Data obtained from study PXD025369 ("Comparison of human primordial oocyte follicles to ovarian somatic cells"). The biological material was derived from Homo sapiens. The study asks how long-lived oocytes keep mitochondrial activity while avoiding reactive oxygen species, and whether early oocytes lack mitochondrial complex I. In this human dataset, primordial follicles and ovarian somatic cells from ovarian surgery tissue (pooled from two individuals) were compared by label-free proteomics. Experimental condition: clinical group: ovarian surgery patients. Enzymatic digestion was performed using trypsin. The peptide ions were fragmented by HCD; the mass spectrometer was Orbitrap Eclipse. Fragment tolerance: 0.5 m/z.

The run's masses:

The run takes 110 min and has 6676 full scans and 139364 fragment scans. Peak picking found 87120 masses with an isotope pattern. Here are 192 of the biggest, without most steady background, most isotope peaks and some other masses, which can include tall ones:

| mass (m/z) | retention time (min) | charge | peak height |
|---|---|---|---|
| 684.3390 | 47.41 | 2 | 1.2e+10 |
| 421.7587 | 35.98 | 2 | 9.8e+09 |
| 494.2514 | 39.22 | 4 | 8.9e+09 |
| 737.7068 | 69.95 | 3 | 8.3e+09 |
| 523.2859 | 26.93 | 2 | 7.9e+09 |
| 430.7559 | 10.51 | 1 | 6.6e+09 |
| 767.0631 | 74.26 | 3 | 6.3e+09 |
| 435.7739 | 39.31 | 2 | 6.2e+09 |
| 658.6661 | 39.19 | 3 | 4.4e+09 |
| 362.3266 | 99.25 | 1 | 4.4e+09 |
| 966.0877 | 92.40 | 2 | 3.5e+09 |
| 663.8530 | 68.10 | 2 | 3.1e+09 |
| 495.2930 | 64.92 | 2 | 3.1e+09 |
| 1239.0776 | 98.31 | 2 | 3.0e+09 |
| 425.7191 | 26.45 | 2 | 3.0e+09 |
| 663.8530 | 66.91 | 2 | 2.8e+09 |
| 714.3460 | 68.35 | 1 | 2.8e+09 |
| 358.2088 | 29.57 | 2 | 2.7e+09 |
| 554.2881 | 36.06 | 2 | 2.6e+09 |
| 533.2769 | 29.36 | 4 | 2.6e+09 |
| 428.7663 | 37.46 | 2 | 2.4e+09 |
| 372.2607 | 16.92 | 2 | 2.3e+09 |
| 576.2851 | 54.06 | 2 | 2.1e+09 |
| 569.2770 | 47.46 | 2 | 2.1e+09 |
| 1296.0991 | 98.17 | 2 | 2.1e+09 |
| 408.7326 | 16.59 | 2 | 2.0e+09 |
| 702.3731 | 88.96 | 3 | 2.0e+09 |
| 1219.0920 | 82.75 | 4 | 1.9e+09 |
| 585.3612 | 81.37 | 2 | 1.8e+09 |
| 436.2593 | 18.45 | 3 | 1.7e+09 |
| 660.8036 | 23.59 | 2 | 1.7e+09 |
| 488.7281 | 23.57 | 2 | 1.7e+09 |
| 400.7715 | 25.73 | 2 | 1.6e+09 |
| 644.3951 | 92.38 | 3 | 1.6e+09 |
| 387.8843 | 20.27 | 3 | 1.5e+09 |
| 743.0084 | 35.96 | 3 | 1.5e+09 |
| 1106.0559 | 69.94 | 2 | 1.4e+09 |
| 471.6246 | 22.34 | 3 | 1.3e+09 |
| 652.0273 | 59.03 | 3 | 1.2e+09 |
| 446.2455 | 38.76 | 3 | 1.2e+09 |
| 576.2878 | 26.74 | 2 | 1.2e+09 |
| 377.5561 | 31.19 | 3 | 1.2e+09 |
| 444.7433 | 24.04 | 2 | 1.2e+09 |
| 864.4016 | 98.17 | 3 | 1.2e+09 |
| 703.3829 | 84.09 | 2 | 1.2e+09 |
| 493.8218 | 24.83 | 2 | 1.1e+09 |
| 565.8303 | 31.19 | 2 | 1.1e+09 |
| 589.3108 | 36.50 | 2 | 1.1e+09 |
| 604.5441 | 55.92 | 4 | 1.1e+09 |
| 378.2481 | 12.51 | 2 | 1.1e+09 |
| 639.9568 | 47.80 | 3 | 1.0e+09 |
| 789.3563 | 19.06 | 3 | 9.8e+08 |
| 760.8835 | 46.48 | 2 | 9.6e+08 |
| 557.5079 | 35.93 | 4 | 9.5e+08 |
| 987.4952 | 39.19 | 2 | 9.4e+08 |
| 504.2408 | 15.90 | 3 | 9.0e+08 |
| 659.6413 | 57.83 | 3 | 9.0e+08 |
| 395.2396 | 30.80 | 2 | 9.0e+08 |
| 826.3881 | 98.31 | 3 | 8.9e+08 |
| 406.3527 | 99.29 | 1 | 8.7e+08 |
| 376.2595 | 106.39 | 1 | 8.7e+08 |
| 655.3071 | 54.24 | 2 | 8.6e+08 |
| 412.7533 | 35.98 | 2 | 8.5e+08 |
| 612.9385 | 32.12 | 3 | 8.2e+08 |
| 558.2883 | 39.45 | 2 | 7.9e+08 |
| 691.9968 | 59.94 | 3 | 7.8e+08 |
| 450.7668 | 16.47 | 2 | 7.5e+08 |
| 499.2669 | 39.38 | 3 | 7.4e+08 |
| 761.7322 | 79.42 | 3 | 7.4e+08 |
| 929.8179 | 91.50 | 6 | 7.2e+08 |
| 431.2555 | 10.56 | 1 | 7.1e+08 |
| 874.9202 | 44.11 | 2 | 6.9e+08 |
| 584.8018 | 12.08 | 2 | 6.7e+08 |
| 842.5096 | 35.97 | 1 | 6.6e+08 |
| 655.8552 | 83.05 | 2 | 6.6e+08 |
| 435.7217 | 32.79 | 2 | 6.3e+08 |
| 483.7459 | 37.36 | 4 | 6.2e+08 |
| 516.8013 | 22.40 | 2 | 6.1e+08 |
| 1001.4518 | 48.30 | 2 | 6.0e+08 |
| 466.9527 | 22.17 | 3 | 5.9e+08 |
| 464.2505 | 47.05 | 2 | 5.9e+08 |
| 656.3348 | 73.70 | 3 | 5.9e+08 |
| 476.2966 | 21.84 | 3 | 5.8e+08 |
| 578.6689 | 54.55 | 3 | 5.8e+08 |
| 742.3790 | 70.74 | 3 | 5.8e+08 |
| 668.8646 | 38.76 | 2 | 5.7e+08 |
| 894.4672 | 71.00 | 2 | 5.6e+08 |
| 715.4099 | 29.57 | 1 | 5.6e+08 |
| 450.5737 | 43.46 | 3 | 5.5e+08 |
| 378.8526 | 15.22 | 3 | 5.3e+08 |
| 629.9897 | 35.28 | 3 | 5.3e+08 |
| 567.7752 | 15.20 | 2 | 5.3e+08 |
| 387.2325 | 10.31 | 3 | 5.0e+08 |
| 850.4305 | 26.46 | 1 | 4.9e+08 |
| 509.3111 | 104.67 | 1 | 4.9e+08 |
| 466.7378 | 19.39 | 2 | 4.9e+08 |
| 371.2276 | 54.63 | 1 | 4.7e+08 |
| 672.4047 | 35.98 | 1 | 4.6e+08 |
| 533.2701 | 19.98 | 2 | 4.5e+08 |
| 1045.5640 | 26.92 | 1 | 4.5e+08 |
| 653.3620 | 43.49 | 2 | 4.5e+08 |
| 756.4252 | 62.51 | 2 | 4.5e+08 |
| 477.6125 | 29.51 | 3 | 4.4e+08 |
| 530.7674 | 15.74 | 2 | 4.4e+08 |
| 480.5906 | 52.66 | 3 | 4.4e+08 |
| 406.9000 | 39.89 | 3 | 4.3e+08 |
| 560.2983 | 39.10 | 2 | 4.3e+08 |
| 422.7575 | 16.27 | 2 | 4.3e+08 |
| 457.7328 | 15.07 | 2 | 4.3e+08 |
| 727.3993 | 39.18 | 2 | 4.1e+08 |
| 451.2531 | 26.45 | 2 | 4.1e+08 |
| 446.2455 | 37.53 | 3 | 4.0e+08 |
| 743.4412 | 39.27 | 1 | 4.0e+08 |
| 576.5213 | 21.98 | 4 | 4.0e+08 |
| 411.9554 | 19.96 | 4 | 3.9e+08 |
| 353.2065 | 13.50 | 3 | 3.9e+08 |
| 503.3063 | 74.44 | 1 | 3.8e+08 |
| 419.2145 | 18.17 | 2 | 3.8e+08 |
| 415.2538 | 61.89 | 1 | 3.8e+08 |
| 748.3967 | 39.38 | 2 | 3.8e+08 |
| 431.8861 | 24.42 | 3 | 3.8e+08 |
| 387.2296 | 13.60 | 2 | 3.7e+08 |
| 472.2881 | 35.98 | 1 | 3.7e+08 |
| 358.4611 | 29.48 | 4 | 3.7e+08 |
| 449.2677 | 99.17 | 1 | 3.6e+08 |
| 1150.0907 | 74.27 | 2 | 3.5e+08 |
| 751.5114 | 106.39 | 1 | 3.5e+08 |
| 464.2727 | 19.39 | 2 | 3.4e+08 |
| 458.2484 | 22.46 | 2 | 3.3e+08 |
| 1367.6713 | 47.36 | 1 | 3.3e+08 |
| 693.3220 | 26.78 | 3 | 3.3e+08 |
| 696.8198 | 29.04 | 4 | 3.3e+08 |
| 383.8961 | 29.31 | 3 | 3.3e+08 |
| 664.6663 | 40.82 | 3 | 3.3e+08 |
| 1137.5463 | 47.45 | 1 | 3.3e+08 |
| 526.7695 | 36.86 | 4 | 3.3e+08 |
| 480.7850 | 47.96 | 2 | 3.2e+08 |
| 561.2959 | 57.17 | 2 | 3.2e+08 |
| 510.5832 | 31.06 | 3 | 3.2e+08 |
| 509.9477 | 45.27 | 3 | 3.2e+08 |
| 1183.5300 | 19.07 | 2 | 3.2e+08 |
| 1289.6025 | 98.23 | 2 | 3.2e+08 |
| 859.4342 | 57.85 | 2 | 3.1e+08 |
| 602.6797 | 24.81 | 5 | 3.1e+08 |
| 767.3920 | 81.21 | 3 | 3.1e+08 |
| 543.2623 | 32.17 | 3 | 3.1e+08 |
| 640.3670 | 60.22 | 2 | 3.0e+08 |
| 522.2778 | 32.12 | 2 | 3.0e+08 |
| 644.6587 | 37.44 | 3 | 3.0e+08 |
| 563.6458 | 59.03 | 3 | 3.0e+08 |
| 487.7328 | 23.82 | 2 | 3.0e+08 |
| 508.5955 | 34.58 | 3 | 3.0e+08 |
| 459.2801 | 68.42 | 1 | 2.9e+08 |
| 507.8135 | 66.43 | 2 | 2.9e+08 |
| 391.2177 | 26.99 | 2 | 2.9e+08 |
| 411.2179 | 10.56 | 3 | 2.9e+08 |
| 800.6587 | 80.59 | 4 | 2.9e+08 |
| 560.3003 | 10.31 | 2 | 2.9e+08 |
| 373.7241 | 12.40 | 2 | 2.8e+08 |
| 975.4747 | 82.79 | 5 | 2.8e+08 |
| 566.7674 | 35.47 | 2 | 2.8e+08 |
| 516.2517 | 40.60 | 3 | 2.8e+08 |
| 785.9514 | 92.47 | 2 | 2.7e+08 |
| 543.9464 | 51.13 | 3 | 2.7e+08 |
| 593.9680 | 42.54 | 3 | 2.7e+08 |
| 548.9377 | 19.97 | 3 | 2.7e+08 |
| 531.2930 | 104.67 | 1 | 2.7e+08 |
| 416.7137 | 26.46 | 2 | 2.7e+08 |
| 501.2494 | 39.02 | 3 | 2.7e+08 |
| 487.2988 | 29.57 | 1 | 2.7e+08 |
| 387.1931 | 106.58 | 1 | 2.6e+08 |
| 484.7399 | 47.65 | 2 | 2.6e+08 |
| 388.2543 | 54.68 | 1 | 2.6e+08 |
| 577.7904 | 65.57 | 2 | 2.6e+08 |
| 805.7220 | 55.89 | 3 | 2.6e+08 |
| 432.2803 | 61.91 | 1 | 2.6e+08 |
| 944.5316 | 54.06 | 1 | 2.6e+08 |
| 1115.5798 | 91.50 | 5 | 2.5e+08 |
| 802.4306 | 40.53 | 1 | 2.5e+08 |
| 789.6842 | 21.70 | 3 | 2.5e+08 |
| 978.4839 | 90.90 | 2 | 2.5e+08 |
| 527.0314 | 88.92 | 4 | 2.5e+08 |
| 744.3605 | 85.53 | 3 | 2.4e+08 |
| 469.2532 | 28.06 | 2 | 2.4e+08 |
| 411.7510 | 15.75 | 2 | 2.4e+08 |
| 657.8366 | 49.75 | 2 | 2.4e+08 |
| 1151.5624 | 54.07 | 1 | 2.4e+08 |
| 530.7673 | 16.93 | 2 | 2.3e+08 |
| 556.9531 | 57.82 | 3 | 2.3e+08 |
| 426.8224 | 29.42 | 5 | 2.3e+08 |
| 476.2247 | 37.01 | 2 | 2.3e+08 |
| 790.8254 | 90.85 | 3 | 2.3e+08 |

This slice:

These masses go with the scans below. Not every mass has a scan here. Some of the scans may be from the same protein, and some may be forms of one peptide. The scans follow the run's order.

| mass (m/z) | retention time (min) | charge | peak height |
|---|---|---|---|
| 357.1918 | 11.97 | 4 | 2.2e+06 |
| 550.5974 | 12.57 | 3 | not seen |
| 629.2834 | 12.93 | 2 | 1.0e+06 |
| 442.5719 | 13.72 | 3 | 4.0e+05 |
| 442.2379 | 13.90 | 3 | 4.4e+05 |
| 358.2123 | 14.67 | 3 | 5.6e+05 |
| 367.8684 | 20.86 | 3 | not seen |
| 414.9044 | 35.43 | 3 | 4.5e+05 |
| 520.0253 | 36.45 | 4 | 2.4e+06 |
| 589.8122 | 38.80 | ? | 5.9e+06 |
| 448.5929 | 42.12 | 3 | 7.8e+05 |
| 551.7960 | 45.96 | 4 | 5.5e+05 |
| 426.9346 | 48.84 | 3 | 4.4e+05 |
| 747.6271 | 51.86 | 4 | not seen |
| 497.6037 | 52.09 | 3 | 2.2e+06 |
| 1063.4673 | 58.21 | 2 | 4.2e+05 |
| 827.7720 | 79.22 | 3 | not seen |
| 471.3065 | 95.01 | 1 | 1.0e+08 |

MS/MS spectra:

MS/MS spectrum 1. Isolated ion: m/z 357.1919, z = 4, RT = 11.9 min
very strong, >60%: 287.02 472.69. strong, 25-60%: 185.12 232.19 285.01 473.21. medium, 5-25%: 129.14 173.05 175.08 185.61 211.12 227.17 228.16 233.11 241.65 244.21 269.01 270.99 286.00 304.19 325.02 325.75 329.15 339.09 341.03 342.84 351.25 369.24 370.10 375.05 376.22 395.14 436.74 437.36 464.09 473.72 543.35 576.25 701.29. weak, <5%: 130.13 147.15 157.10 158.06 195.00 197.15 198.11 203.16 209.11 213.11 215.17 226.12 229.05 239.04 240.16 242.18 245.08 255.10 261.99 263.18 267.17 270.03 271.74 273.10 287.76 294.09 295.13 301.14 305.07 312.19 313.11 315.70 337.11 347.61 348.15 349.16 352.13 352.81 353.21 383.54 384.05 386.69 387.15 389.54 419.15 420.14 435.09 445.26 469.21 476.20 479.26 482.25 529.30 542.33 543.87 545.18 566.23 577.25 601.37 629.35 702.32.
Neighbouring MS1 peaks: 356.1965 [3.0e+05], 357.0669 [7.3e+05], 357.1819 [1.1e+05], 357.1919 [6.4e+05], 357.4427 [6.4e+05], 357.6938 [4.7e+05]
Peak annotations:
mz,ion
175.08,y1 +R
232.19,y2 +G
369.24,y3 +H
185.12,y3(2+)
241.65,y4(2+) +I
270.99,y7(3+) +RGD
244.21,b2 +SR
469.21,b4 +PQ
472.69,b8(2+)
227.17,b2-NH3
370.10,y3+i
Ranking:
1. SRPQFRGDIHGR | 99%
Protein: Transcription elongation factor A protein-like 1 (TCEAL1, Q15170)

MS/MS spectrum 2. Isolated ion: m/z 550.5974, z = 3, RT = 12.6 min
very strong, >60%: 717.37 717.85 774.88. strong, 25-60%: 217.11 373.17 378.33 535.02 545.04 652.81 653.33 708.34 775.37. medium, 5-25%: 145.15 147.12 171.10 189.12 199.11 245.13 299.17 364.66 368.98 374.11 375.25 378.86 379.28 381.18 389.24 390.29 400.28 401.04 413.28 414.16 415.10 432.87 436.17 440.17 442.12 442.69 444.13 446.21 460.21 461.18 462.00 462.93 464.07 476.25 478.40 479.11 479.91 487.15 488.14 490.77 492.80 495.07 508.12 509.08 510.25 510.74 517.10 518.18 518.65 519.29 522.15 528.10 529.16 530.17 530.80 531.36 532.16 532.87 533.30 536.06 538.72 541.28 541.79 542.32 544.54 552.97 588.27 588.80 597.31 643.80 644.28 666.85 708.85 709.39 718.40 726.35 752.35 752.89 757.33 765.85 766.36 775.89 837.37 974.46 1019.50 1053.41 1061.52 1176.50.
Peak annotations:
mz,ion
147.12,y1 +K
373.17,y3 +PE
460.21,y4 +S
597.31,y5 +H
299.17,y5(2+)
726.35,y6 +E
462.00,y8(2+) +PV
1019.50,y9 +P
510.25,y9(2+)
588.80,y10(2+) +R
652.81,y11(2+) +E
717.37,y12(2+) +E
774.88,y13(2+) +D
517.10,y13(3+)
217.11,b2 +TD
364.66,b6(2+)
1053.41,b9 +PVE
752.35,b13(2+)
442.12,y4-H2O
199.11,b2-H2O
189.12,a2
413.28,y7(2+) or b7(2+)
708.34,y6-H2O or y12-H2O(2+)
374.11,y3+i
Ranking:
1. TDEERPPVEHSPEK | 99%
Protein: Transcription elongation factor A protein-like 1 (TCEAL1, Q15170)

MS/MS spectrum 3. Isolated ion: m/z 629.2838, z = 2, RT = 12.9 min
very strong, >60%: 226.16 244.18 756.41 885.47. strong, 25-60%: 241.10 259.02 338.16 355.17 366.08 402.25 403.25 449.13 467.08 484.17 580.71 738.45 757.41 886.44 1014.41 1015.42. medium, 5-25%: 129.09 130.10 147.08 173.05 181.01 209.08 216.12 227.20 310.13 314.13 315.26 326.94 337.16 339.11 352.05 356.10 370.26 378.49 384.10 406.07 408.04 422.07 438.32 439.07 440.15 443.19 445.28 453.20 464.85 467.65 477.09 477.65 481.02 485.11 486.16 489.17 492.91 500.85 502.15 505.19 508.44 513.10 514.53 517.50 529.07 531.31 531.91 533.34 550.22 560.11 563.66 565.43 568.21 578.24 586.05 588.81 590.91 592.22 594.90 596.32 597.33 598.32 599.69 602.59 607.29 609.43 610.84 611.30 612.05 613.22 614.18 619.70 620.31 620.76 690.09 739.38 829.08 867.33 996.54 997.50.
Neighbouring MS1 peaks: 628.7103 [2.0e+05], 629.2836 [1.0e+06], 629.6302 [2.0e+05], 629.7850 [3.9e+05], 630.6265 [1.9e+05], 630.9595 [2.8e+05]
Peak annotations:
mz,ion
147.08,y1 +K
244.18,y2 +P
315.26,y3 +A
402.25,y4 +S
756.41,y7 +EPQ
885.47,y8 +E
502.15,b4
129.09,y1-H2O
355.17,b3-H2O
484.17,b4-H2O
216.12,a2
226.16,y2-H2O or b2-H2O
1014.41,y9 or b9
620.31,parent-H2O(2+)
757.41,y7+i
886.44,y8+i
Ranking:
1. ENEEEPQSAPK | 99%
Protein: Transcription elongation factor A protein-like 1 (TCEAL1, Q15170)

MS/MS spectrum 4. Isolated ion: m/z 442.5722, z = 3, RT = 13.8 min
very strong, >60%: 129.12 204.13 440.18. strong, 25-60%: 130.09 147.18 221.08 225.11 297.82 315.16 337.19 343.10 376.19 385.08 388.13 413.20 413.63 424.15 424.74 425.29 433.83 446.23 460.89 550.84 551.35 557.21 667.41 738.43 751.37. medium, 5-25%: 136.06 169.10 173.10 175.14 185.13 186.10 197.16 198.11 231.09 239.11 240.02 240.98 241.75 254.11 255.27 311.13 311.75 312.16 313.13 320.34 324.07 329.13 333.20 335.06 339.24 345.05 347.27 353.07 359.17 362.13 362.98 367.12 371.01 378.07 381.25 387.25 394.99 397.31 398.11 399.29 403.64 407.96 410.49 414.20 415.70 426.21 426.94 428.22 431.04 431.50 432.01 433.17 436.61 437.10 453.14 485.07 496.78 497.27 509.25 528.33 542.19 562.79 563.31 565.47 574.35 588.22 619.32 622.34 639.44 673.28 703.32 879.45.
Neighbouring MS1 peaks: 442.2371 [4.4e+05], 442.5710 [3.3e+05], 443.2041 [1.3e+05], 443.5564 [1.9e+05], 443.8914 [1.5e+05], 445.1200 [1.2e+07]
Peak annotations:
mz,ion
147.18,y1 +K
204.13,y2 +G
333.20,y3 +E
446.23,y4 +L
574.35,y5 +Q
703.32,y6 +E
550.84,y9(2+) +RQL
619.32,y10(2+) +H
413.20,y10(3+)
225.11,b2 +SH
381.25,b3 +R
509.25,b4 +Q
255.27,b4(2+)
622.34,b5 +L
311.75,b5(2+)
751.37,b6 +E
376.19,b6(2+)
879.45,b7 +Q
440.18,b7(2+)
496.78,b8(2+) +L
129.12,y1-H2O
315.16,y3-H2O
428.22,y4-H2O
Ranking:
1. SHRQLEQLEGK selected as M+1 | 99%
Protein: Rootletin (CROCC, Q5TZA2) (or a close relative)

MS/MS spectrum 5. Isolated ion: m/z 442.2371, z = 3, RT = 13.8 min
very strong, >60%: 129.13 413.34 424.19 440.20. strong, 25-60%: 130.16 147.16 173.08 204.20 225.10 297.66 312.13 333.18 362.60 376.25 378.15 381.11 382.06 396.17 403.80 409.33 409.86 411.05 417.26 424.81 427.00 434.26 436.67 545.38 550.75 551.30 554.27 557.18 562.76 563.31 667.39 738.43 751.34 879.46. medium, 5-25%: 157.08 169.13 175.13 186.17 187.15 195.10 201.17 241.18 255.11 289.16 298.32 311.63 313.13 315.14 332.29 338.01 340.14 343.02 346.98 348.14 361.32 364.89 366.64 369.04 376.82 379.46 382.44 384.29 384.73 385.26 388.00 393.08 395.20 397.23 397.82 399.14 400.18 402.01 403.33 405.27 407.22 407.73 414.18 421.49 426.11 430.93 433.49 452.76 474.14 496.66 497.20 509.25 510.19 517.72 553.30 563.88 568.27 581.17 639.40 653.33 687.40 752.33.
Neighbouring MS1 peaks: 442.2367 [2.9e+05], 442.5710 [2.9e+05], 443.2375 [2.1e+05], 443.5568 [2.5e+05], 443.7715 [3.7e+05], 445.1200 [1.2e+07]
Peak annotations:
mz,ion
147.16,y1 +K
204.20,y2 +G
333.18,y3 +E
550.75,y9(2+)
413.34,y10(3+) +H
225.10,b2 +SH
381.11,b3 +R
509.25,b4 +Q
751.34,b6 +LE
376.25,b6(2+)
879.46,b7 +Q
440.20,b7(2+)
129.13,y1-H2O
Ranking:
1. SHRQLEQLEGK | 99%
Protein: Rootletin (CROCC, Q5TZA2) (or a close relative)

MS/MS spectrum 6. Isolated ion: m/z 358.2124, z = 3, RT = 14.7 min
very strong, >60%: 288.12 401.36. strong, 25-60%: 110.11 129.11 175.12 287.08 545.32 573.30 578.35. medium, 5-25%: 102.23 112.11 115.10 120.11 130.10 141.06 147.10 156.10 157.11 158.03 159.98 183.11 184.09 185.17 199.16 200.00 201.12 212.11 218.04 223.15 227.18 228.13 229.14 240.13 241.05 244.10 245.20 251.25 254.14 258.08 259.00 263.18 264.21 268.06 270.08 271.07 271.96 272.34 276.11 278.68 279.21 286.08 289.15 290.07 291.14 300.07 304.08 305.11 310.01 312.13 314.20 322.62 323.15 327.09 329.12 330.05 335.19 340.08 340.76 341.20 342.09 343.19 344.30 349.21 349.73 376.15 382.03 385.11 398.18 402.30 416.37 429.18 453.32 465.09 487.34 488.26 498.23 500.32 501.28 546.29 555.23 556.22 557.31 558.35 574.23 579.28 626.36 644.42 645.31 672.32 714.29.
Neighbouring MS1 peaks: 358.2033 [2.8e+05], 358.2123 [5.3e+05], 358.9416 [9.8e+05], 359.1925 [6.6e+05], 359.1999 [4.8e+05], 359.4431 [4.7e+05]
Peak annotations:
mz,ion
175.12,y1 +R
288.12,y2 +L
401.36,y3 +I
500.32,y4 +V
557.31,y5 +G
279.21,y5(2+)
644.42,y6 +S
322.62,y6(2+)
244.10,b2 +SR
429.18,b4 +QG
573.30,b6 +SG
287.08,b6(2+)
672.32,b7 +V
157.11,y1-H2O
498.23,b5-H2O
402.30,y3+i
558.35,y5+i
574.23,b6+i
Ranking:
1. SRQGSGVILR | 99%
Protein: Adapter molecule crk (CRK, P46108)

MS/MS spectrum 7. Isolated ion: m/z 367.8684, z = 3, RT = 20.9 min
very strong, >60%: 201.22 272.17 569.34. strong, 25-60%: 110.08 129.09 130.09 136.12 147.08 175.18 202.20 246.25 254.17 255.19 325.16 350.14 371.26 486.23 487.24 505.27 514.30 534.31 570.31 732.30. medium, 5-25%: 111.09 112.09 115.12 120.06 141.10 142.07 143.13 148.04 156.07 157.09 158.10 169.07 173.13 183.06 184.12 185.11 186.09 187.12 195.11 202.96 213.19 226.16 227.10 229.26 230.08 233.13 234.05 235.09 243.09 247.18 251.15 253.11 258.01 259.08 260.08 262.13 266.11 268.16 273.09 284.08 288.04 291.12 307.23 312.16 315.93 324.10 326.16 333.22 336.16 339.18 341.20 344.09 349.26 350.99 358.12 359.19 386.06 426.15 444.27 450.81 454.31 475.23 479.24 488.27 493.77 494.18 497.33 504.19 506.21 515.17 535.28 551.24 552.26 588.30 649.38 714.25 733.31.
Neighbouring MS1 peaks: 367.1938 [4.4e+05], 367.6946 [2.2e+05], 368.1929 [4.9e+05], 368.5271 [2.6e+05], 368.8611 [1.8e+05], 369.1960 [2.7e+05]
Peak annotations:
mz,ion
147.08,y1 +K
246.25,y2 +V
325.16,y8(3+)
259.08,b2 +EE
129.09,y1-H2O
341.20,y3-H2O
359.19,y3 or a3
Ranking:
1. EEQAERLVK | 90%
Protein: Hyaluronan mediated motility receptor (HMMR, O75330)

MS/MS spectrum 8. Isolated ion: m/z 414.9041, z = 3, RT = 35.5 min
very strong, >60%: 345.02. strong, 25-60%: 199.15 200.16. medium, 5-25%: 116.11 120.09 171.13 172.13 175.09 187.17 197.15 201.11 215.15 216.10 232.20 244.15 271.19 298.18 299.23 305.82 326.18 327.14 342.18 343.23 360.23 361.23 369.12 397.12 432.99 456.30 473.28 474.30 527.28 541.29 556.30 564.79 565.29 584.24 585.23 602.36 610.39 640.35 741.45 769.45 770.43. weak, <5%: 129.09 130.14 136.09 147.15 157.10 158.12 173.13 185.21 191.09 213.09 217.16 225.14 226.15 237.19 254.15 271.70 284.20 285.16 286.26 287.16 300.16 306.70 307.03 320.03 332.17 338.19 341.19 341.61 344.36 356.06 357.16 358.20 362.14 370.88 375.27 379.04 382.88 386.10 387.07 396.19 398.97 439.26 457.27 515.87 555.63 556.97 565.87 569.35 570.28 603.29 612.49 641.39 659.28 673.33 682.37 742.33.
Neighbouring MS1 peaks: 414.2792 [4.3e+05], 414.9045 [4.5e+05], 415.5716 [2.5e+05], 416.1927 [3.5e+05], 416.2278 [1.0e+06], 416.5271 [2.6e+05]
Peak annotations:
mz,ion
175.09,y1 +R
232.20,y2 +G
360.23,y3 +Q
473.28,y4 +L
602.36,y5 +E
673.33,y6 +A
564.79,y10(2+)
171.13,b2 +LG
327.14,b3 +R
569.35,b5 +EL
640.35,b6 +A
769.45,b7 +E
215.15,y2-NH3
343.23,y3-NH3
299.23,a3
361.23,y3+i
474.30,y4+i
603.29,y5+i
641.39,b6+i
770.43,b7+i
Ranking:
1. LGRELAELQGR selected as M+1 | 99%
Protein: Rootletin (CROCC, Q5TZA2)

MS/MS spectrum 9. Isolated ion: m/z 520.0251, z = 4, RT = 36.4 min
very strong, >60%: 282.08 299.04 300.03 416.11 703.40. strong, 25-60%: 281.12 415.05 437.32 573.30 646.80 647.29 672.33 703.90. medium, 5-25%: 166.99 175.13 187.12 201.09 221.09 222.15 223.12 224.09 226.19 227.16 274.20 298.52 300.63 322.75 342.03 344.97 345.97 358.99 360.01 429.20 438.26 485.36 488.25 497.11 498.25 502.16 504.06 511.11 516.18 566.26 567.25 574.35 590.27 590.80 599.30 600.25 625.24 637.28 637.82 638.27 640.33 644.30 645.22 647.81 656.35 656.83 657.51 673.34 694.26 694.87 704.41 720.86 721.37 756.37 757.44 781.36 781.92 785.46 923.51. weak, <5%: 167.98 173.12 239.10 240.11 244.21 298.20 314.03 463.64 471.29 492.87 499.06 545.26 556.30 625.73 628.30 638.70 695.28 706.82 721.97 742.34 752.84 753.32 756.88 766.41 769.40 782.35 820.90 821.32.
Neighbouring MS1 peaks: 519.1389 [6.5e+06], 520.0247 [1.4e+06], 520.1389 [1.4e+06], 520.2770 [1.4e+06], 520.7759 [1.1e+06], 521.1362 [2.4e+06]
Against scan 6, the neutral mass is about 1004.46 Da heavier. The peaks in common include that scan's b2, b4, b6, b7 and y1. Moved by the same mass, divided by the ion's charge: that scan's y5(2+) to 781.36 (y13(2+) here).
Peak annotations:
mz,ion
175.13,y1 +R
274.20,y2 +V
437.32,y3 +Y
566.26,y4 +E
637.28,y5 +A
766.41,y6 +E
590.27,y9(2+) +RQE
646.80,y10(2+) +L
703.40,y11(2+) +I
781.36,y13(2+) +GV
244.21,b2 +SR
429.20,b4 +QG
516.18,b5 +S
573.30,b6 +G
672.33,b7 +V
785.46,b8 +I
656.35,b12(2+)
720.86,b13(2+) +E
756.37,b14(2+) +A
820.90,b15(2+) +E
488.25,a5
644.30,a7
438.26,y3+i
567.25,y4+i
574.35,b6+i
673.34,b7+i
Ranking:
1. SRQGSGVILRQEEAEYVR | 99%
Protein: Adapter molecule crk (CRK, P46108)

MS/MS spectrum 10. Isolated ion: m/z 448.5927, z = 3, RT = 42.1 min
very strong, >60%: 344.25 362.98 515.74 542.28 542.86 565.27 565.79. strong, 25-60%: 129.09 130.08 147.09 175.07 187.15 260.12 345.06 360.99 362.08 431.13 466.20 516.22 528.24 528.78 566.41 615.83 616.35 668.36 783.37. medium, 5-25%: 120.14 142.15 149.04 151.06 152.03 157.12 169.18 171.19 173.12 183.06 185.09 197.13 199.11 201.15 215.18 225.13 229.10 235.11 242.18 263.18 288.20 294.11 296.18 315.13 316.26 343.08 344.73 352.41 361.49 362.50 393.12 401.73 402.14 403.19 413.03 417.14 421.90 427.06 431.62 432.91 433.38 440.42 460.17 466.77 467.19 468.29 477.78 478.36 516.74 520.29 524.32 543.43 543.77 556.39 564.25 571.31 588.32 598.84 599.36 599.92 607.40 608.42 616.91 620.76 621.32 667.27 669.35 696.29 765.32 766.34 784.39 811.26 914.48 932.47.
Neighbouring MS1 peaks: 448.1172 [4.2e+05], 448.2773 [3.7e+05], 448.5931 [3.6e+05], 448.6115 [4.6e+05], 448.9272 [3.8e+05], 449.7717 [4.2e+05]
Peak annotations:
mz,ion
175.07,y1 +R
588.32,y5
344.25,y6(2+) +V
401.73,y7(2+) +D
466.20,y8(2+) +E
515.74,y9(2+) +V
565.79,y10(2+) +V
615.83,y11(2+) +T
215.18,b2 +LT
542.28,b5 +VVE
197.13,b2-H2O
296.18,b3-H2O
524.32,b5-H2O
187.15,a2
Ranking:
1. LTVVEDVTVGRR | 99%
Protein: Zinc finger FYVE domain-containing protein 21 (ZFYVE21, Q9BQ24)

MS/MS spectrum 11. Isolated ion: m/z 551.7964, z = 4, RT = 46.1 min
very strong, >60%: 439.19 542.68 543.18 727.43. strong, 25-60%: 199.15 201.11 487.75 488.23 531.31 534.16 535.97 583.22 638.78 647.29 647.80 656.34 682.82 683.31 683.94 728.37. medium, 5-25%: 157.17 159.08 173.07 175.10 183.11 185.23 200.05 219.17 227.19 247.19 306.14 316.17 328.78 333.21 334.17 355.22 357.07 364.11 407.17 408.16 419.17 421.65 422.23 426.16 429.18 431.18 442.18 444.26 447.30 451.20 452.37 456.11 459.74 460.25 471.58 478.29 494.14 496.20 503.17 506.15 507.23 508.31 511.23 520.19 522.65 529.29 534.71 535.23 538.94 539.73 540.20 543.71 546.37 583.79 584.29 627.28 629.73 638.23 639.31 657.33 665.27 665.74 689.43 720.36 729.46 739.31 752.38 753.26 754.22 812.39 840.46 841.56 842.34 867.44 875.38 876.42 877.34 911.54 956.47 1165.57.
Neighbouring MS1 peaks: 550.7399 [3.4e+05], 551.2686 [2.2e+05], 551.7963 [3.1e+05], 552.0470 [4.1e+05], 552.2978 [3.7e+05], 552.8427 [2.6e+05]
Peak annotations:
mz,ion
720.36,y6
1165.57,y11
583.22,y11(2+)
647.29,y12(2+) +Q
682.82,y13(2+) +A
739.31,y14(2+) +L
157.17,b3(2+) +VRG
426.16,b4 +L
656.34,b6 +TE
328.78,b6(2+)
727.43,b7 +A
840.46,b8 +L
911.54,b9 +A
520.19,b10(2+) +Q
657.33,b6+i
728.37,b7+i
Ranking:
1. VRGLTEALAQSSASLNSTRDK | 99%
Protein: Rootletin (CROCC, Q5TZA2)

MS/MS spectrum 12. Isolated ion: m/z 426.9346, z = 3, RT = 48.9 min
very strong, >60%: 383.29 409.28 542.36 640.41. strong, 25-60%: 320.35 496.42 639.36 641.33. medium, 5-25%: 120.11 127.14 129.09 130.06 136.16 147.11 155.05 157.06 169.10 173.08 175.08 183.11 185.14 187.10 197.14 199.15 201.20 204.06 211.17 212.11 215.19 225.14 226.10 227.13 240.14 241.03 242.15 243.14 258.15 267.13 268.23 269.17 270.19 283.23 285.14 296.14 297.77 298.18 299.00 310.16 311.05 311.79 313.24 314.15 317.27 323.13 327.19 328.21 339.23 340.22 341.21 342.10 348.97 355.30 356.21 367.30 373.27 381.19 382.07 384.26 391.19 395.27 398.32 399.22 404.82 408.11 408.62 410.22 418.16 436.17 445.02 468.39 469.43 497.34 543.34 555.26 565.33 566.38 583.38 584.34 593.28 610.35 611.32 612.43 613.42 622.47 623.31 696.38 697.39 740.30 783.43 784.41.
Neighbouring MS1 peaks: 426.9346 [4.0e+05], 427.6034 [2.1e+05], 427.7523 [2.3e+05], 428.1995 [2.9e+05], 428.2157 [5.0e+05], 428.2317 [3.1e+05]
Peak annotations:
mz,ion
147.11,y1 +K
204.06,y2 +G
317.27,y3 +I
542.36,y5 +PQ
639.36,y6 +P
320.35,y6(2+)
696.38,y7 +G
783.43,y8 +S
270.19,b2 +RL
383.29,b3 +L
496.42,b4 +L
583.38,b5 +S
640.41,b6 +G
187.10,y2-NH3
565.33,b5-H2O
242.15,a2
355.30,a3
468.39,a4
129.09,a1 or y1-H2O
384.26,b3+i
497.34,b4+i
543.34,y5+i
584.34,b5+i
641.33,b6+i
697.39,y7+i
784.41,y8+i
Ranking:
1. RLLLSGPPQIGK | 99%
Protein: Protein GREB1 (GREB1, Q4ZG55)

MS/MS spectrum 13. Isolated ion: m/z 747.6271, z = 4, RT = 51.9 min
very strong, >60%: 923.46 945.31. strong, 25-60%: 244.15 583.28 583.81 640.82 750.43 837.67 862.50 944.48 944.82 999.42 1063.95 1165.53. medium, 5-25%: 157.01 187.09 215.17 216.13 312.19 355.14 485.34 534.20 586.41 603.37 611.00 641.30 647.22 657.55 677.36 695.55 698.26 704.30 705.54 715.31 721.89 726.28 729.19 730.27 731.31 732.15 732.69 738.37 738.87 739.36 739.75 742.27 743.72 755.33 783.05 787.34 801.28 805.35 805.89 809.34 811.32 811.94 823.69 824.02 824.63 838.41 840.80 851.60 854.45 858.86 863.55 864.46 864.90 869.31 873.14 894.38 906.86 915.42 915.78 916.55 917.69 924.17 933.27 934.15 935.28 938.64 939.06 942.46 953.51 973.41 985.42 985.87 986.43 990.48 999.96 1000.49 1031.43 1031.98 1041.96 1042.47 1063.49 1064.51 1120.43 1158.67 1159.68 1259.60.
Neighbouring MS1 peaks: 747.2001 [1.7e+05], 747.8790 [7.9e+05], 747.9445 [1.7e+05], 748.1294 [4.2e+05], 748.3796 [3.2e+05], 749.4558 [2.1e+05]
Peak annotations:
mz,ion
485.34,y4
586.41,y5 +T
862.50,y7 +LY
990.48,y8 +Q
1158.67,y10 +PA
1259.60,y11 +T
944.82,y24(3+)
157.01,b2 +GV
732.69,b13(2+)
864.90,b15(2+) +HQ
999.42,b18(2+) +TPA
1063.49,b19(2+) +Q
244.15,y2 or b3
355.14,b4-NH3 or y3-NH3
1159.68,y10+i
Ranking:
1. GVSQM[Oxidation]PLRYGM[Oxidation]NPHQTPAQLYTLQPK | 99%
Protein: Bifunctional purine biosynthesis protein ATIC (ATIC, P31939)

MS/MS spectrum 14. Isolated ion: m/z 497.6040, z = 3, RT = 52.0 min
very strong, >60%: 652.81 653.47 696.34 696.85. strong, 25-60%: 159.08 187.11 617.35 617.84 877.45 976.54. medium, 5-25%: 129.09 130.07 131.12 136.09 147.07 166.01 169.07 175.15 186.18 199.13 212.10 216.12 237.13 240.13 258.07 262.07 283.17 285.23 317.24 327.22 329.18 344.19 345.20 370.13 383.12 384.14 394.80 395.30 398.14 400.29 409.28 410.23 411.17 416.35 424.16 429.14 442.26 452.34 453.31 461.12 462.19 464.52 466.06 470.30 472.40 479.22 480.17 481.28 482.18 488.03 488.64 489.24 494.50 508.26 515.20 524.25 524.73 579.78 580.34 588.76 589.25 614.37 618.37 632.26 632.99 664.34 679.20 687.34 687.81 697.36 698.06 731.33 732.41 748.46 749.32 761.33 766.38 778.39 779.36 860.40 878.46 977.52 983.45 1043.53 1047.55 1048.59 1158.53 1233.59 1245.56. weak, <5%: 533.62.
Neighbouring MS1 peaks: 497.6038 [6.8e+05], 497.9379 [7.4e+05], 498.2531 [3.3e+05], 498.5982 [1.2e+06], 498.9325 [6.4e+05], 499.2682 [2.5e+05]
Peak annotations:
mz,ion
147.07,y1 +K
262.07,y2 +D
409.28,y3 +F
508.26,y4 +V
664.34,y5 +R
778.39,y6 +N
877.45,y7 +V
976.54,y8 +V
488.64,y8(2+)
1047.55,y9 +A
524.73,y9(2+)
588.76,y10(2+) +E
1233.59,y11 +G
617.35,y11(2+)
652.81,y12(2+) +A
696.34,y13(2+) +S
187.11,b2 +VS
258.07,b3 +A
515.20,b6 +GEA
614.37,b7 +V
983.45,b10 +VNR
129.09,y1-H2O
761.33,y6-NH3
169.07,b2-H2O
240.13,b3-H2O
159.08,a2
779.36,y6+i
878.46,y7+i
977.52,y8+i
1048.59,y9+i
Ranking:
1. VSAGEAVVNRVFDK | 99%
Protein: Proteasome subunit beta type-9 (PSMB9, P28065)

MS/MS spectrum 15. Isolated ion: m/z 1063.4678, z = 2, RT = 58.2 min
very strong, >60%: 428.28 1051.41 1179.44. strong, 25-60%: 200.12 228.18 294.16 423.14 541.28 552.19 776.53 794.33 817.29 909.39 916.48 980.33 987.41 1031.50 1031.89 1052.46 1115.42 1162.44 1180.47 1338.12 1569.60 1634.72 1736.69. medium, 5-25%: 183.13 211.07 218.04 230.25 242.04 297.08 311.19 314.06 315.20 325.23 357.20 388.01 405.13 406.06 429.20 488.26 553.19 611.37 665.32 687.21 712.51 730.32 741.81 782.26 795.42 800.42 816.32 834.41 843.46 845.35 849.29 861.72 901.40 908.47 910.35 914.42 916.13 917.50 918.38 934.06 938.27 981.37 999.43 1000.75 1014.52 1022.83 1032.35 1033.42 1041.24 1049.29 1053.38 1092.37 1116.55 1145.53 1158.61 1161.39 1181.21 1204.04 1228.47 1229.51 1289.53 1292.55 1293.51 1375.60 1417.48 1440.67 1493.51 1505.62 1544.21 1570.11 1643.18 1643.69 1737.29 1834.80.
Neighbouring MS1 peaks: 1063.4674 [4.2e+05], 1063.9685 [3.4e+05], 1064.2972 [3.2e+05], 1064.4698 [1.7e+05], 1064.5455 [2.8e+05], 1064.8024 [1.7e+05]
Peak annotations:
mz,ion
294.16,y2 +M[Oxidation]K
423.14,y3 +E
552.19,y4 +E
665.32,y5 +L
794.33,y6 +E
909.39,y7 +D
980.33,y8 +A
1051.41,y9 +A
1179.44,y10 +Q
1292.55,y11 +I
849.29,y14(2+) +EEM[Oxidation]
228.18,b2 +NL
315.20,b3 +S
429.20,b4 +N
687.21,b6 +EE
834.41,b7 +M[Oxidation]
405.13,y3-H2O
1162.44,y10-NH3
211.07,b2-NH3
297.08,b3-H2O
541.28,b5-NH3
816.32,b7-H2O
817.29,b7-NH3
200.12,a2
910.35,y7+i
981.37,y8+i
1052.46,y9+i
1180.47,y10+i
1293.51,y11+i
Ranking:
1. NLSNEEM[Oxidation]IQAADELEEM[Oxidation]K | 99%
Protein: Transcription elongation factor A protein-like 1 (TCEAL1, Q15170)

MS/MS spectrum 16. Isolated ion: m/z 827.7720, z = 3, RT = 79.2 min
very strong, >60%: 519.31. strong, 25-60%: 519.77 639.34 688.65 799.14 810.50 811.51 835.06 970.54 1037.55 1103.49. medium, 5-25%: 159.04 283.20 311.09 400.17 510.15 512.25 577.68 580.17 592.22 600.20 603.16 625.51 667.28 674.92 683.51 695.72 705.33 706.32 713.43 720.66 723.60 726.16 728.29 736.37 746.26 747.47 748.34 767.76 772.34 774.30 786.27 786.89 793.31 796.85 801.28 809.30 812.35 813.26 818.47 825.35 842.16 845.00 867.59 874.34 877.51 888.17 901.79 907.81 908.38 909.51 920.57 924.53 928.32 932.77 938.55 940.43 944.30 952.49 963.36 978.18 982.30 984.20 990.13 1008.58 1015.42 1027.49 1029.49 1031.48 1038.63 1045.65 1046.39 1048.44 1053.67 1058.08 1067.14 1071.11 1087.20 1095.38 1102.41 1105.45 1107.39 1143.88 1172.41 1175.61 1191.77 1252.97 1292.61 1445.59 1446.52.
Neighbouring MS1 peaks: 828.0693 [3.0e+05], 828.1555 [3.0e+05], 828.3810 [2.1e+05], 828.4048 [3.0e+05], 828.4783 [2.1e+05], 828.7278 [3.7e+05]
Peak annotations: none made
Ranking: no peptide assigned

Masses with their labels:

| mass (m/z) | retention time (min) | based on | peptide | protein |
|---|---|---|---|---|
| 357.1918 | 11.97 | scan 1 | SRPQFRGDIHGR | TCEAL1 |
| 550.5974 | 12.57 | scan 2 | TDEERPPVEHSPEK | TCEAL1 |
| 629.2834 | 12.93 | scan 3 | ENEEEPQSAPK | TCEAL1 |
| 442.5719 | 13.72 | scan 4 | SHRQLEQLEGK selected as M+1 | CROCC (or a close relative) |
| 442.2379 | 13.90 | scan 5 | SHRQLEQLEGK | CROCC (or a close relative) |
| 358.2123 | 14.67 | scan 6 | SRQGSGVILR | CRK |
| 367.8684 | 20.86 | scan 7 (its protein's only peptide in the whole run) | EEQAERLVK | HMMR (rests on one peptide) |
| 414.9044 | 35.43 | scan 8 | LGRELAELQGR selected as M+1 | CROCC |
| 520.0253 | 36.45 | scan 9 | SRQGSGVILRQEEAEYVR | CRK |
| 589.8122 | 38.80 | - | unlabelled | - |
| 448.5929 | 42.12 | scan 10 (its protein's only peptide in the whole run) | LTVVEDVTVGRR | ZFYVE21 (rests on one peptide) |
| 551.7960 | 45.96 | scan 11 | VRGLTEALAQSSASLNSTRDK | CROCC |
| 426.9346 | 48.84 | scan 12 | RLLLSGPPQIGK | GREB1 |
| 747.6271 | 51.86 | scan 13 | GVSQM[Oxidation]PLRYGM[Oxidation]NPHQTPAQLYTLQPK | ATIC |
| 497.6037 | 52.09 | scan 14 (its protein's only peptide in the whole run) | VSAGEAVVNRVFDK | PSMB9 (rests on one peptide) |
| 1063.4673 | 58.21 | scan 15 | NLSNEEM[Oxidation]IQAADELEEM[Oxidation]K | TCEAL1 |
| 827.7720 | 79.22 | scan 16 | unlabelled | - |
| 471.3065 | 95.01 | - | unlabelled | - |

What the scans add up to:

- Scans 1, 2, 3 and 15: 4 peptides of Transcription elongation factor A protein-like 1 (TCEAL1, Q15170). These scans cover residues 7-31 and 109-138 of its 159 residues.
- Scans 4, 5, 8 and 11: 3 peptides of Rootletin (CROCC, Q5TZA2). These scans cover residues 664-674, 1299-1309 and 1728-1748 of its 2017 residues. 1 of the peptides could also come from a close relative.
- Scans 6 and 9: 2 peptides of Adapter molecule crk (CRK, P46108). These scans cover residues 121-138 of its 304 residues.